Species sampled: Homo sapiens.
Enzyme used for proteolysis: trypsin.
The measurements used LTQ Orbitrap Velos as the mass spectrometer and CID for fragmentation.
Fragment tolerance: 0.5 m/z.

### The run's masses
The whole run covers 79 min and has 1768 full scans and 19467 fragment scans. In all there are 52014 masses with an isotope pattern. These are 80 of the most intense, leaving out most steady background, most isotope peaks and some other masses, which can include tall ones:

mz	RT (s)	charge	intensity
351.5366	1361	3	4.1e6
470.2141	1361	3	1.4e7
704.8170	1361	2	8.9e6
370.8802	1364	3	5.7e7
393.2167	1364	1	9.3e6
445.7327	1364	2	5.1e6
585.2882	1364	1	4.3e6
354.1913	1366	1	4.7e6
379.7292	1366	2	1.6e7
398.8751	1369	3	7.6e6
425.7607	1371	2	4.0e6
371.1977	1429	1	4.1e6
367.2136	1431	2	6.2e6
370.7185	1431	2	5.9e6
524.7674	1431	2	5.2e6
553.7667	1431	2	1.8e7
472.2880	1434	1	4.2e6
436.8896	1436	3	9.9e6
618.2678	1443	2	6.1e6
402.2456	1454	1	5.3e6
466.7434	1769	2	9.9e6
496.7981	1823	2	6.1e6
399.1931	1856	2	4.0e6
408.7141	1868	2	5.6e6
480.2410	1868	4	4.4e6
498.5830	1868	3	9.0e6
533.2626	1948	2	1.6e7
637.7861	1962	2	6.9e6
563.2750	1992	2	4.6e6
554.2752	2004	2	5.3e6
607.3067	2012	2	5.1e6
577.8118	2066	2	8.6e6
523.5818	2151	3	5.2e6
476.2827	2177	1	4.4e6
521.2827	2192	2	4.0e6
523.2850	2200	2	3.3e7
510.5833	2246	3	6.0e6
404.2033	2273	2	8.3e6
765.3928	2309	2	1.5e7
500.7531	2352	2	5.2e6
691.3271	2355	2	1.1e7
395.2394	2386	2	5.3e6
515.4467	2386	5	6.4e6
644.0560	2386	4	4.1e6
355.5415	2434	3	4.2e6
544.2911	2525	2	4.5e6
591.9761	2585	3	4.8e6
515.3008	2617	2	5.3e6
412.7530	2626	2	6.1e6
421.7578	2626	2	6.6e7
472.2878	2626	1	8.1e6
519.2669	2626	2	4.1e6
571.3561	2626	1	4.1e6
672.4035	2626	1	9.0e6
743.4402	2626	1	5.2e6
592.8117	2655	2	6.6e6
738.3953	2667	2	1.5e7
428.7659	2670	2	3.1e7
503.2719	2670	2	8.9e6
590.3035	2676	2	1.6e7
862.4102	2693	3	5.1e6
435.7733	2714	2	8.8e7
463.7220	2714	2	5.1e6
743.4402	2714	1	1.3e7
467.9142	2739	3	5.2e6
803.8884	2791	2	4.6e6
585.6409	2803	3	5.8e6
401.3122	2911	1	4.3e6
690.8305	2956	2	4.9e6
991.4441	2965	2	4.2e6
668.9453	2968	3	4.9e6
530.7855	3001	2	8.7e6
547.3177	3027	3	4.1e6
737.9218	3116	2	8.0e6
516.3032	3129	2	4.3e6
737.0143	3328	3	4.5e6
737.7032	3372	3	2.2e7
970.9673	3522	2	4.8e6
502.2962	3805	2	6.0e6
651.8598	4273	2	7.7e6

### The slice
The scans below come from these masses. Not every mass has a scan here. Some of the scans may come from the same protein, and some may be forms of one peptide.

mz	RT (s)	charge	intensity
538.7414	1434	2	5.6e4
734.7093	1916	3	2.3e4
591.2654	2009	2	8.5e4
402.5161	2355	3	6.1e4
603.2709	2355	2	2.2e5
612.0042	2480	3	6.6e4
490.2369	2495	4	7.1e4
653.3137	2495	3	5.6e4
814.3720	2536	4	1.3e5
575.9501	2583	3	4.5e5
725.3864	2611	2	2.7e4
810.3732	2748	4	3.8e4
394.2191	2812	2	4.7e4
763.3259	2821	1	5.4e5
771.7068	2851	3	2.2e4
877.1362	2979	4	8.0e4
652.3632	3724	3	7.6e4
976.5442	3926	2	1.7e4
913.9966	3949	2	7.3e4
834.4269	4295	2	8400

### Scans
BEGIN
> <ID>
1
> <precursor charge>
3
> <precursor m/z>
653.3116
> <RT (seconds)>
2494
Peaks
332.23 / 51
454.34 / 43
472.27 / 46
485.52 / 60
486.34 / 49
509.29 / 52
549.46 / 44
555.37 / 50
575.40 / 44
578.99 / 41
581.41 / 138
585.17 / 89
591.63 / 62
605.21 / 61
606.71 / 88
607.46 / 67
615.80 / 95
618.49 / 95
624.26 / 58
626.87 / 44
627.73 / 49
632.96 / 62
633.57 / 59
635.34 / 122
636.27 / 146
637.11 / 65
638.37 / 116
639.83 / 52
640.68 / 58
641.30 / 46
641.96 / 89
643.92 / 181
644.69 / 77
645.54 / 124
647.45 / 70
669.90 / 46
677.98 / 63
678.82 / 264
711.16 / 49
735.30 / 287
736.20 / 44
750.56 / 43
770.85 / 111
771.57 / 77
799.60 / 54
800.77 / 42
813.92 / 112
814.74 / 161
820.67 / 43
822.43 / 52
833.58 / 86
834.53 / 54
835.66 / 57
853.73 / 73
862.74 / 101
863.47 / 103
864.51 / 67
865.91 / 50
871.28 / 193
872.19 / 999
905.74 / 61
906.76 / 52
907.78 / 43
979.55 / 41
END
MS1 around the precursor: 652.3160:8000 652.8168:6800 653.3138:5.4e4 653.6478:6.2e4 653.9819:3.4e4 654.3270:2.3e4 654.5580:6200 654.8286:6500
Proposed sequence: SEDSALFTHHSLGSEVNK (prob. 0.99)
Source protein: DNA endonuclease RBBP8 (RBBP8, Q99708)
Peaks accounted for: {"y8": 833.58, "y12^2": 678.82, "y14^2": 770.85, "y15^2": 813.92, "y16^2": 871.28, "y16^3": 581.41, "b3": 332.23, "b11^2": 606.71, "b6-H2O": 585.17, "b14^2 or y13^2": 735.30, "y8 M+1": 834.53}

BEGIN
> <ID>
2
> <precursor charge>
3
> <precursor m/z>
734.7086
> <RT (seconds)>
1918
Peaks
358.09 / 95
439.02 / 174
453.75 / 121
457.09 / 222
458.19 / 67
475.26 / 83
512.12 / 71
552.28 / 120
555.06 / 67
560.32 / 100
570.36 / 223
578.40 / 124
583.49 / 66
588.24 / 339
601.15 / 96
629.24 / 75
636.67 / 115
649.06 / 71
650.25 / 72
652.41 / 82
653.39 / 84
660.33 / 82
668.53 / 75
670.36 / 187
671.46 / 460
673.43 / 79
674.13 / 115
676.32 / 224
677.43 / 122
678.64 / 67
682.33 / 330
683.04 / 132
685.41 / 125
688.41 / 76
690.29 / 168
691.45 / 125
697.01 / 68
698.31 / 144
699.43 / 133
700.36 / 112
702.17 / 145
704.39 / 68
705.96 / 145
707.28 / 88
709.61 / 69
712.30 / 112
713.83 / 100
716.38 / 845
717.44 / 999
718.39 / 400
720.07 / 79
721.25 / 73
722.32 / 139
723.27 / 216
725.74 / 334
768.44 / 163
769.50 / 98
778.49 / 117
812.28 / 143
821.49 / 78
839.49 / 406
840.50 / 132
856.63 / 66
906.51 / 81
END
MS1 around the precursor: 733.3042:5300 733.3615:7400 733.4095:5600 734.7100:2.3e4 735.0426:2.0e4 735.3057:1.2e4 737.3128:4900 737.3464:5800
Proposed sequence: RPVSGVGDAPGTSN[Deamidated]GATVSSTKR (prob. 0.45); alternatively RPVSGVGDAPGTSNGATVSSTKR picked at isotope +1 (prob. 0.45); alternatively other (prob. 0.10)
A deamidated peptide is hard to tell from a heavier isotope of the unmodified one.
Source protein: Zinc finger protein 592 (ZNF592, Q92610)
Fragments explained for the leading candidate: {"y5": 578.40, "y7": 778.49, "y9": 906.51, "y11^2": 555.06, "y14^2": 682.33, "y19^3": 588.24, "b7": 653.39, "b8": 768.44, "b9": 839.49, "b14^2": 649.06, "b19^2": 856.63, "y5-H2O": 560.32, "y6-NH3": 660.33, "b9-H2O": 821.49, "b8 M+1": 769.50, "b9 M+1": 840.50}

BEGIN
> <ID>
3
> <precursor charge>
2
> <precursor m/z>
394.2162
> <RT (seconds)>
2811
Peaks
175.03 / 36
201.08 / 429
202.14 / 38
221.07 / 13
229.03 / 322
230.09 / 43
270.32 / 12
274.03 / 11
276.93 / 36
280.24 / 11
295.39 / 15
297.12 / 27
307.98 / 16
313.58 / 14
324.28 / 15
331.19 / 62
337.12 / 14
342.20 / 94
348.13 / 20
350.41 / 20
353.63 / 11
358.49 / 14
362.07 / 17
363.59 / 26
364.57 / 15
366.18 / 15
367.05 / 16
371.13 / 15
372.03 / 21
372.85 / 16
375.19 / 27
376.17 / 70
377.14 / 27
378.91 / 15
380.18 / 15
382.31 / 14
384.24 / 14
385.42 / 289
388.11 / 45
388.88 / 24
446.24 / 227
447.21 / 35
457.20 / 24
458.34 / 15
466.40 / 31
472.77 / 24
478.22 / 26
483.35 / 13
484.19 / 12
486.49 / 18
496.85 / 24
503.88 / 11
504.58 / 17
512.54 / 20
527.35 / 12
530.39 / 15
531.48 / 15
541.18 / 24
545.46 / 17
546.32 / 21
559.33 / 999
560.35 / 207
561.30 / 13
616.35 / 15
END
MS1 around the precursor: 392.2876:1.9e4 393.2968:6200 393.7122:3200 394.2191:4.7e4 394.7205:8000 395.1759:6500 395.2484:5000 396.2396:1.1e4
Proposed sequence: DILDGVR (prob. 0.98)
Source protein: BRCA1-A complex subunit RAP80 (UIMC1, Q96RL1)
Peaks accounted for: {"y1": 175.03, "y3": 331.19, "y4": 446.24, "y5": 559.33, "b2": 229.03, "b3": 342.20, "b4": 457.20, "a2": 201.08, "prec-H2O^2": 385.42, "y4 M+1": 447.21, "y5 M+1": 560.35}

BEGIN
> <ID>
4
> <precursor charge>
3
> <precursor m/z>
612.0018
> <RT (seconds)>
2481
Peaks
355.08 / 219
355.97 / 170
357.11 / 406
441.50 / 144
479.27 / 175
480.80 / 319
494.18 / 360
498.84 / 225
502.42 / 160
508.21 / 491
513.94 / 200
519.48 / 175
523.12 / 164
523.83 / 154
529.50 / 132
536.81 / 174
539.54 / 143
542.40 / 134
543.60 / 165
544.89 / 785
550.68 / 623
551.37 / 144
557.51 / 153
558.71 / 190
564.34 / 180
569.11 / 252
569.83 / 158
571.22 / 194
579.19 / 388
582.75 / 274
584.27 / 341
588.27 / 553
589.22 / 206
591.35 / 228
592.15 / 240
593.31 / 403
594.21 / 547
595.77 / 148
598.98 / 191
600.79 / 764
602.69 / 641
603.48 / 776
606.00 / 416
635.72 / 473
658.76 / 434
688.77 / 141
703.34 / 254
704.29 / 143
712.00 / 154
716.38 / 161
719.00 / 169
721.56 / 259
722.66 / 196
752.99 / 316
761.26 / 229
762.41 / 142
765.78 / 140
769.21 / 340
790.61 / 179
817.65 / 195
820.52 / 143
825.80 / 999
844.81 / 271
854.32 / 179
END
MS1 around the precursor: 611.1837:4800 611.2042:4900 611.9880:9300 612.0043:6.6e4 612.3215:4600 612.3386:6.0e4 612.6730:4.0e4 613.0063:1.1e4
Proposed sequence: ALLNHQLSHVSDKPFK (prob. 0.99)
Source protein: Zinc finger protein 335 (ZNF335, Q9H4Z2)
Peaks accounted for: {"y4": 519.48, "y6": 721.56, "y7": 820.52, "y8^2": 479.27, "y9^2": 523.12, "y10^2": 579.19, "y12^2": 712.00, "y13^2": 769.21, "y14^2": 825.80, "b9^2": 508.21, "b10^2": 557.51, "b11^2": 600.79, "b12^2": 658.76, "prec-H2O^3": 606.00}

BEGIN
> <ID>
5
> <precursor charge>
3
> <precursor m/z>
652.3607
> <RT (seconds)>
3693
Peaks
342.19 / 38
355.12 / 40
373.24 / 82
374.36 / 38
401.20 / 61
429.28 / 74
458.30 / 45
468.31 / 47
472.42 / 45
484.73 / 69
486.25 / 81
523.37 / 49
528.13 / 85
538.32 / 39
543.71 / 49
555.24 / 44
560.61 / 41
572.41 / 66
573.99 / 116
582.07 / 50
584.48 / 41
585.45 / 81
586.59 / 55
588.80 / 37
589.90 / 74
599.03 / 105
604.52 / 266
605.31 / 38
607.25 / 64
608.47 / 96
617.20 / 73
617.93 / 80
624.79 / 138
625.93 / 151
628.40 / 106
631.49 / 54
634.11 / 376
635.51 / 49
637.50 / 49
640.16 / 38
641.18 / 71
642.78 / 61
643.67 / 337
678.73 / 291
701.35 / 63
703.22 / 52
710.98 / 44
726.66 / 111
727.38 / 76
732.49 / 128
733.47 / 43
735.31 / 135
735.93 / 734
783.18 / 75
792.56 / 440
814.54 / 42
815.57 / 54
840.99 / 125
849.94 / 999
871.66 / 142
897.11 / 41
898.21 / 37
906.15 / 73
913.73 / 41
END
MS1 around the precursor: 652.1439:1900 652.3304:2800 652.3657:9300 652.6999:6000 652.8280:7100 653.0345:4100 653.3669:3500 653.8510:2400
Proposed sequence: SGLDLNTSLSPSLLQPGKK (prob. 0.99)
Source protein: DNA endonuclease RBBP8 (RBBP8, Q99708)
Peaks accounted for: {"y4": 429.28, "y10^2": 528.13, "y11^2": 584.48, "y13^2": 678.73, "y14^2": 735.31, "y16^2": 849.94, "y17^2": 906.15, "y17^3": 604.52, "b4": 373.24, "b5": 486.25, "b7": 701.35, "b13^2": 643.67}

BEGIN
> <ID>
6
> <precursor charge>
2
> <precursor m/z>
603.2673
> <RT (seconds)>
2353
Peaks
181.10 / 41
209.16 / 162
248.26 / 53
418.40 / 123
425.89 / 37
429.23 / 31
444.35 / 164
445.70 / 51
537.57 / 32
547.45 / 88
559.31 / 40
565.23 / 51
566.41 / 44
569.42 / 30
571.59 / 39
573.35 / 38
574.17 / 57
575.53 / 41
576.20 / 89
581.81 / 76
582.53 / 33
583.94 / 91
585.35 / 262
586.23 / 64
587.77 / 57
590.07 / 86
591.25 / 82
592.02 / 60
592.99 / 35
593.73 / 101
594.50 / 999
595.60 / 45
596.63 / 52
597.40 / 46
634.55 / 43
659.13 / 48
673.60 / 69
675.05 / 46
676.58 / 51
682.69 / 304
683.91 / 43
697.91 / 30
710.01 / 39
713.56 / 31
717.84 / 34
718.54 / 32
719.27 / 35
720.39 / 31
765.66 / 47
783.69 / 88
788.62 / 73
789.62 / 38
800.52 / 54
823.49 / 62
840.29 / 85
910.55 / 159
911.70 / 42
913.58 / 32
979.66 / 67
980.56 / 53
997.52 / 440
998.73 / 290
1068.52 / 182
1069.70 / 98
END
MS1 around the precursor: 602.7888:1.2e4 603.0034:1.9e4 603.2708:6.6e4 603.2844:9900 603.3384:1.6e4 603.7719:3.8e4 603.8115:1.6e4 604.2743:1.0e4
Proposed sequence: HASSFEEWGR (prob. 0.99)
Source protein: Zinc finger protein 335 (ZNF335, Q9H4Z2)
Peaks accounted for: {"y3": 418.40, "y4": 547.45, "y6": 823.49, "y7": 910.55, "y8": 997.52, "y9": 1068.52, "b2": 209.16, "b7": 788.62, "y8-H2O": 979.66, "a2": 181.10, "prec-H2O^2": 594.50, "b7 M+1": 789.62, "y7 M+1": 911.70, "y9 M+1": 1069.70}

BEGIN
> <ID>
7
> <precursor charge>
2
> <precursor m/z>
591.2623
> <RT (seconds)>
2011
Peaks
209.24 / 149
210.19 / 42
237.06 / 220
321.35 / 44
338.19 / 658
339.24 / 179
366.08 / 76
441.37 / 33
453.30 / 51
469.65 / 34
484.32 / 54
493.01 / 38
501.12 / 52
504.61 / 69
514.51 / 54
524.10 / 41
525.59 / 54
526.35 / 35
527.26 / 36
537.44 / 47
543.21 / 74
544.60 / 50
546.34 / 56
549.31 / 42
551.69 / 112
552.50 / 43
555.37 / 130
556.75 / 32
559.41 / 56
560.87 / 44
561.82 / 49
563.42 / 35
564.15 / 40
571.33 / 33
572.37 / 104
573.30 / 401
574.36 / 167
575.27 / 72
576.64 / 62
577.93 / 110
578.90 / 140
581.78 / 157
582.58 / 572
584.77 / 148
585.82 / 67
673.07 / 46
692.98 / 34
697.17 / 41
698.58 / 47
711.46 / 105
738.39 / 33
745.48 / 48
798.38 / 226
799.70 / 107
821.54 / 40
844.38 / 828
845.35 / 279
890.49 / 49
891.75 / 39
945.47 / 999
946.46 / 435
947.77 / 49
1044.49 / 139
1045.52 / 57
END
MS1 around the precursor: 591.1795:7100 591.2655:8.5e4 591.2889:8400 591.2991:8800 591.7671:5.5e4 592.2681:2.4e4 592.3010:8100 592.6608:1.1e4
Proposed sequence: HVFSEEDYR (prob. 0.99)
Source protein: Chromodomain-helicase-DNA-binding protein 4 (CHD4, Q14839)
Peaks accounted for: {"y2": 338.19, "y6": 798.38, "y7": 945.47, "y8": 1044.49, "b2": 237.06, "b7": 844.38, "a2": 209.24, "y5 or b6-H2O": 711.46, "prec-H2O^2": 582.58, "b7 M+1": 845.35, "y7 M+1": 946.46, "y8 M+1": 1045.52}

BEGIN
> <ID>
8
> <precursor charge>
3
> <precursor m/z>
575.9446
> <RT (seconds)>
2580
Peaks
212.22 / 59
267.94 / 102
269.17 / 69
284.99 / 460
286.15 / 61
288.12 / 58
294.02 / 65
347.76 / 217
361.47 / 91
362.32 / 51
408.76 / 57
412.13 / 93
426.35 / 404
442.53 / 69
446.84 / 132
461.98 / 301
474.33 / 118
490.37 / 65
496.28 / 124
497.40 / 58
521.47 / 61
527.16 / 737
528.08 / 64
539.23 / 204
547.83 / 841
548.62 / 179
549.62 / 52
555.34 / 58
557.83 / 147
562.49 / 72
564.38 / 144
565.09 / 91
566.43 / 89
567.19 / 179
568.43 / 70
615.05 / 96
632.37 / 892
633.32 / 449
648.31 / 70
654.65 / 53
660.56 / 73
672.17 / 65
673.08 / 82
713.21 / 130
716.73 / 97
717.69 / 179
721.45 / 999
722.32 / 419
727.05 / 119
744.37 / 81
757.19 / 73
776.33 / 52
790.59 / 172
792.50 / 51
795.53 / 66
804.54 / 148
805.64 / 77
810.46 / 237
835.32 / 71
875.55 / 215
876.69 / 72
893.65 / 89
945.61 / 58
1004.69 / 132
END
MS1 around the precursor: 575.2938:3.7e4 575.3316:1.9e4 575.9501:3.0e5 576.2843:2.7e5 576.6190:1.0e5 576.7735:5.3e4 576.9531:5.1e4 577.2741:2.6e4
Proposed sequence: FHVNSHEAGDPQLFK (prob. 0.99)
Source protein: Zinc finger protein 335 (ZNF335, Q9H4Z2)
Peaks accounted for: {"y5": 632.37, "y7": 804.54, "y8": 875.55, "y9": 1004.69, "y11^2": 615.05, "y12^2": 672.17, "y13^2": 721.45, "y14^3": 527.16, "b7^2": 426.35, "b8^2": 461.98, "b9^2": 490.37, "b10^2": 547.83, "b12^2": 660.56, "b13^2": 716.73, "b14^2": 790.59, "b5-H2O": 567.19, "y5 M+1": 633.32, "y7 M+1": 805.64, "y8 M+1": 876.69}

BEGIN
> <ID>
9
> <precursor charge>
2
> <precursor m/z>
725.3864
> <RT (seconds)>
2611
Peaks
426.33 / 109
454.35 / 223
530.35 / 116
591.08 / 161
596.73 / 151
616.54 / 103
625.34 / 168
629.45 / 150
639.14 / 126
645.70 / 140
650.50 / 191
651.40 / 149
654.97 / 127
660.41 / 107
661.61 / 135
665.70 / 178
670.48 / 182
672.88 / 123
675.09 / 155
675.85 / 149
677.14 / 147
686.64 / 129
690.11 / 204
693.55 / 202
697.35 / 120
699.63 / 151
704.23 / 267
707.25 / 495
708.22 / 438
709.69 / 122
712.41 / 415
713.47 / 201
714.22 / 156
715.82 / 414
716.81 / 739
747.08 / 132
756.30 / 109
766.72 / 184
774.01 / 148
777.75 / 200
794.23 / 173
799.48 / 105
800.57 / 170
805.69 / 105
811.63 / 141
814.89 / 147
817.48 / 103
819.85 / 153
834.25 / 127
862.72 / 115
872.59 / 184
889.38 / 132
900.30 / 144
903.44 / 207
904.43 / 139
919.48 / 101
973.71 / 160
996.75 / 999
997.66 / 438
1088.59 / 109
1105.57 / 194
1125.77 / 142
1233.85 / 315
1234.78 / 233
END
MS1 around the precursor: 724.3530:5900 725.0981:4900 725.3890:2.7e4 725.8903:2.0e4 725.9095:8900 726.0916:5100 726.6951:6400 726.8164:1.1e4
Proposed sequence: GPGLEPVGNVANKPT (prob. 0.99)
Source protein: Filamin-C (FLNC, Q14315)
Peaks accounted for: {"y5": 530.35, "y6": 629.45, "y8": 800.57, "y10": 996.75, "y11": 1125.77, "b5": 454.35, "b7": 650.50, "b8": 707.25, "b12": 1105.57, "b13": 1233.85, "b11-H2O": 973.71, "b12-NH3": 1088.59, "a5": 426.33, "prec-H2O^2": 716.81, "y10 M+1": 997.66, "b13 M+1": 1234.78}

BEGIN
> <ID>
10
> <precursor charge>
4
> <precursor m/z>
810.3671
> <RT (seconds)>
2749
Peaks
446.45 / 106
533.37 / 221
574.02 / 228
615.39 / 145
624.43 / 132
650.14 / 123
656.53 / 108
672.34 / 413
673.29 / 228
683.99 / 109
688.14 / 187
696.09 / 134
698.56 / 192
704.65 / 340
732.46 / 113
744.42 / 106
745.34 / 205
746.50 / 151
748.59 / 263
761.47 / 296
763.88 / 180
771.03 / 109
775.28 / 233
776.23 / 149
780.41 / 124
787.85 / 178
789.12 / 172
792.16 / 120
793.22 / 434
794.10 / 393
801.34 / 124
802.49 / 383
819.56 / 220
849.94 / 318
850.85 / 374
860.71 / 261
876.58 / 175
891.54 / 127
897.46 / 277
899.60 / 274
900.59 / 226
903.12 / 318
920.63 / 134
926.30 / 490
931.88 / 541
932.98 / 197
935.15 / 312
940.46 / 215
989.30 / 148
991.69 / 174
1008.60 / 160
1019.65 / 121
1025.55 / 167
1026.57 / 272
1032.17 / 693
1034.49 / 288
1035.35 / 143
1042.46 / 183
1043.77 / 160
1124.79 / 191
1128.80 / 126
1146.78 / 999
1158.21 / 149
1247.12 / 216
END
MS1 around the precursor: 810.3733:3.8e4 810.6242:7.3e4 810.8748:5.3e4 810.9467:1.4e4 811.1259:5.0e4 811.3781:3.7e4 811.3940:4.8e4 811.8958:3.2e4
Proposed sequence: SSTHPQHNPNENEILVADTYDQSQSPMAK (prob. 0.90)
Source protein: DNA endonuclease RBBP8 (RBBP8, Q99708)
Peaks accounted for: {"y4": 446.45, "y5": 533.37, "y7": 748.59, "y8": 876.58, "y9": 991.69, "y14^2": 771.03, "b7": 775.28, "b11^2": 615.39, "b12^2": 672.34, "b14^2": 793.22, "b15^2": 849.94, "b16^2": 899.60, "b17^2": 935.15, "b20^2": 1124.79, "b24^3": 903.12, "b25^3": 931.88, "b7 M+1": 776.23}

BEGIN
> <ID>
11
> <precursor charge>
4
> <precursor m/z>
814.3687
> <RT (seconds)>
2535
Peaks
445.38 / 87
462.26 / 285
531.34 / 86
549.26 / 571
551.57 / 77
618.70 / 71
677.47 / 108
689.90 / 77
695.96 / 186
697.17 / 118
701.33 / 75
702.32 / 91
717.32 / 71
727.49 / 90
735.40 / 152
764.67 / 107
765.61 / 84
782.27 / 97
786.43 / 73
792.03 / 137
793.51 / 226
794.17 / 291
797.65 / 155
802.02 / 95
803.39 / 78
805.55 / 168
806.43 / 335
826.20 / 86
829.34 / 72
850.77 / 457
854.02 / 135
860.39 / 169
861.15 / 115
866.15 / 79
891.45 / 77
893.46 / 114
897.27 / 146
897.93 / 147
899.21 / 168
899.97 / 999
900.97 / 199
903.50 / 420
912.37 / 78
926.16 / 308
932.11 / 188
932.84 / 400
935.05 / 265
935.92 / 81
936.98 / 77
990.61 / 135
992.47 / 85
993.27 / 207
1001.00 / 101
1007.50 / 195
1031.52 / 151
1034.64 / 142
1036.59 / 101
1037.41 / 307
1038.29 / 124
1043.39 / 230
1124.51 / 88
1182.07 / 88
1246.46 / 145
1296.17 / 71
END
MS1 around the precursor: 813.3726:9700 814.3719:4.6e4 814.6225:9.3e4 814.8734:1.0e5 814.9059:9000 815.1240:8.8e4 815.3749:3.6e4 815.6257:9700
Against scan 10, the neutral mass is about 16.01 Da heavier. Shared peaks include scan 10's b14^2, b17^2, b20^2 and b25^3. Shifted by that mass: that scan's y4 to 462.26, y5 to 549.26, y9 to 1007.50.
Proposed sequence: SSTHPQHNPNENEILVADTYDQSQSPM[Oxidation]AK (prob. 0.99)
Source protein: DNA endonuclease RBBP8 (RBBP8, Q99708)
Peaks accounted for: {"y4": 462.26, "y5": 549.26, "y6": 677.47, "y9": 1007.50, "b14^2": 793.51, "b17^2": 935.05, "b18^2": 992.47, "b19^2": 1043.39, "b19^3": 695.96, "b20^2": 1124.51, "b21^2": 1182.07, "b22^2": 1246.46, "b23^3": 860.39, "b25^3": 932.11, "y5-H2O": 531.34, "b8^2 or y4-NH3": 445.38}

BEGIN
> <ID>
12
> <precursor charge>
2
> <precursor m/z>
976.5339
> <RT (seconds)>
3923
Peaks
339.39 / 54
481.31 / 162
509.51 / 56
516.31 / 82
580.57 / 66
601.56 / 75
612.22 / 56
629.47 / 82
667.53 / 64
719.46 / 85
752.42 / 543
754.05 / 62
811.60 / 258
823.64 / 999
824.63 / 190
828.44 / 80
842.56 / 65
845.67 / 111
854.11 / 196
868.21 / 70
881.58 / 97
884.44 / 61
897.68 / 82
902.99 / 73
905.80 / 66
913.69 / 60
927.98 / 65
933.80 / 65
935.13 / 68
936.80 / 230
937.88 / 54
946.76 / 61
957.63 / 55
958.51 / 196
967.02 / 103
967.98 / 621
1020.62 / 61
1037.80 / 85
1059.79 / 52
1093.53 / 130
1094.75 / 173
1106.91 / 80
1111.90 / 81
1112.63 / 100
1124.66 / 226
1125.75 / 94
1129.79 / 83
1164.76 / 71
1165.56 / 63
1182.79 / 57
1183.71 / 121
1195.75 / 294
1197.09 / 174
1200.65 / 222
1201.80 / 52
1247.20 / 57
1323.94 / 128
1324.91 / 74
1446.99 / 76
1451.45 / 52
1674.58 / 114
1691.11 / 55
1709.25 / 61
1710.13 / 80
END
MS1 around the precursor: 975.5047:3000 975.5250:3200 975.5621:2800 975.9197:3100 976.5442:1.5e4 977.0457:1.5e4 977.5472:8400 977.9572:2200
Proposed sequence: QQSTALQASTLAPANLLPK (prob. 0.99)
Source protein: Zinc finger protein 592 (ZNF592, Q92610)
Peaks accounted for: {"y7": 752.42, "y8": 823.64, "y9": 936.80, "y10": 1037.80, "y11": 1124.66, "y12": 1195.75, "y13": 1323.94, "b5": 516.31, "b6": 629.47, "b8": 828.44, "b11": 1129.79, "b12": 1200.65, "b17": 1709.25, "y3-H2O": 339.39, "y10-NH3": 1020.62, "b6-NH3": 612.22, "b8-NH3": 811.60, "b9-H2O": 897.68, "b11-NH3": 1112.63, "b12-H2O": 1182.79, "b12-NH3": 1183.71, "b17-H2O": 1691.11, "a6": 601.56, "prec-H2O^2": 967.98, "y8 M+1": 824.63, "y9 M+1": 937.88, "y11 M+1": 1125.75, "b12 M+1": 1201.80, "y13 M+1": 1324.91, "b17 M+1": 1710.13}

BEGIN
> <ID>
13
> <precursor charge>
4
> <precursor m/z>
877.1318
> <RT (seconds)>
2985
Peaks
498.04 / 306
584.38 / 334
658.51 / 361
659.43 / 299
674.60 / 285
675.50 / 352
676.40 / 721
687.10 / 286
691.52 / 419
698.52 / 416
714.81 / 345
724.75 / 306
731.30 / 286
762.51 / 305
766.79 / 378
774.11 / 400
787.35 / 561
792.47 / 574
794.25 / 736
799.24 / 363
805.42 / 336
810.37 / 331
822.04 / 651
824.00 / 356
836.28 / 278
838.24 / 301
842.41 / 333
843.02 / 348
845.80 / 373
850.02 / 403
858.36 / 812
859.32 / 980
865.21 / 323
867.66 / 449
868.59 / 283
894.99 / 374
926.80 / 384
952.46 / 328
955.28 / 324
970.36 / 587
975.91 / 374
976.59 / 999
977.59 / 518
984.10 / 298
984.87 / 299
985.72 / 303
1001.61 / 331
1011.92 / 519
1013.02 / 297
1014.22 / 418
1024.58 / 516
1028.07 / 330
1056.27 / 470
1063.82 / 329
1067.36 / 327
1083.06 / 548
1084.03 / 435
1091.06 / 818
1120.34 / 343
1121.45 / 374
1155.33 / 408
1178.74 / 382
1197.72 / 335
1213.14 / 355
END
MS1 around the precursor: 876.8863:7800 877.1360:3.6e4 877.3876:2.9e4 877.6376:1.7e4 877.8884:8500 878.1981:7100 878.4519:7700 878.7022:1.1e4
Proposed sequence: FGTEELFKDEATDGGGDNKEGEDSSVIHYDDK picked at isotope +1 (prob. 0.40); alternatively FGTEELFKDEATDGGGDN[Deamidated]KEGEDSSVIHYDDK (prob. 0.35); alternatively other (prob. 0.25)
A deamidated peptide is hard to tell from a heavier isotope of the unmodified one.
Source protein: Chromodomain-helicase-DNA-binding protein 4 (CHD4, Q14839), if the peptide is right
Fragments explained for the leading candidate: {"y8": 976.59, "y19^2": 1011.92, "y19^3": 674.60, "b8": 952.46, "b9 or y29^3": 1067.36, "y8 M+1": 977.59}

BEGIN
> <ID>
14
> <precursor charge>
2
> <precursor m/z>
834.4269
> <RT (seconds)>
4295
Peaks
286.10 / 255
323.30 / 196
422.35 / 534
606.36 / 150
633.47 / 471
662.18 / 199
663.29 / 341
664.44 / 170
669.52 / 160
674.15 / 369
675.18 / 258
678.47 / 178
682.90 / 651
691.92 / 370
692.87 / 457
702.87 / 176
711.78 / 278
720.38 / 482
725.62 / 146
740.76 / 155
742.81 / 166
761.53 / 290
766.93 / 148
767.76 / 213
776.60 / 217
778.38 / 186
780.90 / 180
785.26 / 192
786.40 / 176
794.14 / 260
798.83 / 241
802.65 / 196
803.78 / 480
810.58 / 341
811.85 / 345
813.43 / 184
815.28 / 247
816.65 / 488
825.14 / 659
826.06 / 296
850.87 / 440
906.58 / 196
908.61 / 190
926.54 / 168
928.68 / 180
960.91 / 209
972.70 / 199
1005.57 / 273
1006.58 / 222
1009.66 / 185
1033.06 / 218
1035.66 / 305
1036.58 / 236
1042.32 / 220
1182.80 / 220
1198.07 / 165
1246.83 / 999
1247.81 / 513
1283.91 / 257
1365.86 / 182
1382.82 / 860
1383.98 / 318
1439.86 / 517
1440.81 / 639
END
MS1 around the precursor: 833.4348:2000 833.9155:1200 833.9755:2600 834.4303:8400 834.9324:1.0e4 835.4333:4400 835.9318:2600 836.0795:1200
Proposed sequence: GQHVPGSPFQFTVGPL (prob. 0.99)
Source protein: Filamin-C (FLNC, Q14315) (or a close relative)
Peaks accounted for: {"y6": 633.47, "y7": 761.53, "y8": 908.61, "y9": 1005.57, "y12": 1246.83, "b3": 323.30, "b4": 422.35, "b7": 663.29, "b10": 1035.66, "b11": 1182.80, "b13": 1382.82, "b13^2": 691.92, "b14": 1439.86, "b13-NH3": 1365.86, "b7 M+1": 664.44, "y9 M+1": 1006.58, "b10 M+1": 1036.58, "y12 M+1": 1247.81, "b13 M+1": 1383.98}

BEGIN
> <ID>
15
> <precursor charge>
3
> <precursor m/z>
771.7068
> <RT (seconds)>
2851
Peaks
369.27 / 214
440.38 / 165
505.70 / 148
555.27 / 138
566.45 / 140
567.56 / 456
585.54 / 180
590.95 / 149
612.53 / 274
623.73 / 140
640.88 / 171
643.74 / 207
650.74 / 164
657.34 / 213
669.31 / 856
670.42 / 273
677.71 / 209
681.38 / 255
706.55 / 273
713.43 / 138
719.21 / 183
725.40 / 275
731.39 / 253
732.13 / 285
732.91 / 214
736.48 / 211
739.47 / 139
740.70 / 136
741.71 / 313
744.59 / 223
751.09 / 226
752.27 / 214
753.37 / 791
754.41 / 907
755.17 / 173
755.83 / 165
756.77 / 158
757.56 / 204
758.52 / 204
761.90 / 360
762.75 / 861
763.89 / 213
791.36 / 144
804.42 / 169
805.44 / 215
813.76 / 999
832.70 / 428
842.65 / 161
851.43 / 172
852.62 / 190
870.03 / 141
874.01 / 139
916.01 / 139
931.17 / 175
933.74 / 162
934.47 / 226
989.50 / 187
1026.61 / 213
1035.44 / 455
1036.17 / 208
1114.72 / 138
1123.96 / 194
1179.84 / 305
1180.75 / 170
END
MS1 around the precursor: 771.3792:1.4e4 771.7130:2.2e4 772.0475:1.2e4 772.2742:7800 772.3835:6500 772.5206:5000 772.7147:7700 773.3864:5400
Proposed sequence: YTAVQQGN[Deamidated]M[Oxidation]AVTVTYGGDPVPK (prob. 0.35); alternatively YTAVQQ[Deamidated]GNM[Oxidation]AVTVTYGGDPVPK (prob. 0.25); alternatively YTAVQ[Deamidated]QGNM[Oxidation]AVTVTYGGDPVPK (prob. 0.20); alternatively YTAVQQGNM[Oxidation]AVTVTYGGDPVPK picked at isotope +1 (prob. 0.05); alternatively other (prob. 0.15)
Source protein: Filamin-C (FLNC, Q14315)
Fragments explained for the leading candidate: {"y4": 440.38, "y5": 555.27, "y6": 612.53, "y7": 669.31, "y8": 832.70, "y9": 933.74, "y11^2": 567.56, "b11^2": 590.95, "b14^2": 741.71, "b20^2": 1035.44, "y7 M+1": 670.42}

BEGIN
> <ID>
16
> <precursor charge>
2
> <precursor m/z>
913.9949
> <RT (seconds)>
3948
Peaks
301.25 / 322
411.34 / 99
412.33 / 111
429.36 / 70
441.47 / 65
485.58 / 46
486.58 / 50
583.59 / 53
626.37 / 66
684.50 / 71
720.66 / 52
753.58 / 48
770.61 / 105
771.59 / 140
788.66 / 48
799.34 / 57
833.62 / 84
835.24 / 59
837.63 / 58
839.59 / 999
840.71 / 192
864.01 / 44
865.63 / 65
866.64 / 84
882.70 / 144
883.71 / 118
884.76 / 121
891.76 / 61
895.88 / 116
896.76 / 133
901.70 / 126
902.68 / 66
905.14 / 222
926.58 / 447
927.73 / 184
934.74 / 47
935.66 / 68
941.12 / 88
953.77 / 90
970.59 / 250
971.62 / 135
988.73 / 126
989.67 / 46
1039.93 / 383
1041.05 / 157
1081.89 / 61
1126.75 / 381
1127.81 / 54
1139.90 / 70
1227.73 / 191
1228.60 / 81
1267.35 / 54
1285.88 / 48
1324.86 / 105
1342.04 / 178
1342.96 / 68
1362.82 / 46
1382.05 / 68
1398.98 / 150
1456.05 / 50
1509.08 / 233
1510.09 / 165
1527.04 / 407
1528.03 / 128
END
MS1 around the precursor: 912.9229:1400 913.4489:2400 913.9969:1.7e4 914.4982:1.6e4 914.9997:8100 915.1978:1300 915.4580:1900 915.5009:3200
Proposed sequence: SGLDLNTSLSPSLLQPGK (prob. 0.99)
Source protein: DNA endonuclease RBBP8 (RBBP8, Q99708)
Peaks accounted for: {"y3": 301.25, "y4": 429.36, "y8": 839.59, "y9": 926.58, "y10": 1039.93, "y11": 1126.75, "y12": 1227.73, "y13": 1342.04, "b5": 486.58, "b8": 788.66, "b9": 901.70, "b10": 988.73, "b13": 1285.88, "b14": 1398.98, "b15": 1527.04, "y4-H2O": 411.34, "y4-NH3": 412.33, "y13-NH3": 1324.86, "b6-NH3": 583.59, "b7-NH3": 684.50, "b8-H2O": 770.61, "b8-NH3": 771.59, "b9-NH3": 884.76, "b10-H2O": 970.59, "b14-NH3": 1382.05, "b15-H2O": 1509.08, "prec-H2O^2": 905.14, "y8 M+1": 840.71, "b9 M+1": 902.68, "y9 M+1": 927.73, "b10-H2O M+1": 971.62, "b10 M+1": 989.67, "y10 M+1": 1041.05, "y11 M+1": 1127.81, "y12 M+1": 1228.60, "y13 M+1": 1342.96, "b15-H2O M+1": 1510.09, "b15 M+1": 1528.03}

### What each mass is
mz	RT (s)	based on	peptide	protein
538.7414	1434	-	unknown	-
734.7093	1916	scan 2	RPVSGVGDAPGTSN[Deamidated]GATVSSTKR (uncertain)	ZNF592
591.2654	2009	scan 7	HVFSEEDYR	CHD4
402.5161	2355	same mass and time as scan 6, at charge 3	HASSFEEWGR	ZNF335
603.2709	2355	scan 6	HASSFEEWGR	ZNF335
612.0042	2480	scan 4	ALLNHQLSHVSDKPFK	ZNF335
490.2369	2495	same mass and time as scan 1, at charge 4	SEDSALFTHHSLGSEVNK	RBBP8
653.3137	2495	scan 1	SEDSALFTHHSLGSEVNK	RBBP8
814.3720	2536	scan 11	SSTHPQHNPNENEILVADTYDQSQSPM[Oxidation]AK	RBBP8
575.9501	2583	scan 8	FHVNSHEAGDPQLFK	ZNF335
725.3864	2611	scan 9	GPGLEPVGNVANKPT	FLNC
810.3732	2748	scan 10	SSTHPQHNPNENEILVADTYDQSQSPMAK	RBBP8
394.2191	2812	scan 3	DILDGVR	UIMC1
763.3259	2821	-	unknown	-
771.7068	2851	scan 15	YTAVQQGN[Deamidated]M[Oxidation]AVTVTYGGDPVPK (modification uncertain)	FLNC
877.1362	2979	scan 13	FGTEELFKDEATDGGGDNKEGEDSSVIHYDDK picked at isotope +1 (only a guess)	CHD4, if the peptide is right
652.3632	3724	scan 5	SGLDLNTSLSPSLLQPGKK	RBBP8
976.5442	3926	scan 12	QQSTALQASTLAPANLLPK	ZNF592
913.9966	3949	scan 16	SGLDLNTSLSPSLLQPGK	RBBP8
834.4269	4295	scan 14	GQHVPGSPFQFTVGPL	FLNC (or a close relative)

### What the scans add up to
- Scans 1, 5, 10, 11 and 16: 4 peptides of DNA endonuclease RBBP8 (RBBP8, Q99708). These scans cover residues 209-237, 338-356 and 379-396 of its 897 residues.
- Scans 2 and 12: 2 peptides of Zinc finger protein 592 (ZNF592, Q92610). These scans cover residues 483-501 and 1097-1119 of its 1267 residues.
- Scans 4, 6 and 8: 3 peptides of Zinc finger protein 335 (ZNF335, Q9H4Z2). These scans cover residues 482-496, 635-650 and 701-710 of its 1342 residues.
- Scans 9, 14 and 15: 3 peptides of Filamin-C (FLNC, Q14315). These scans cover residues 382-396, 932-953 and 2294-2309 of its 2725 residues. 1 of the peptides could also come from a close relative.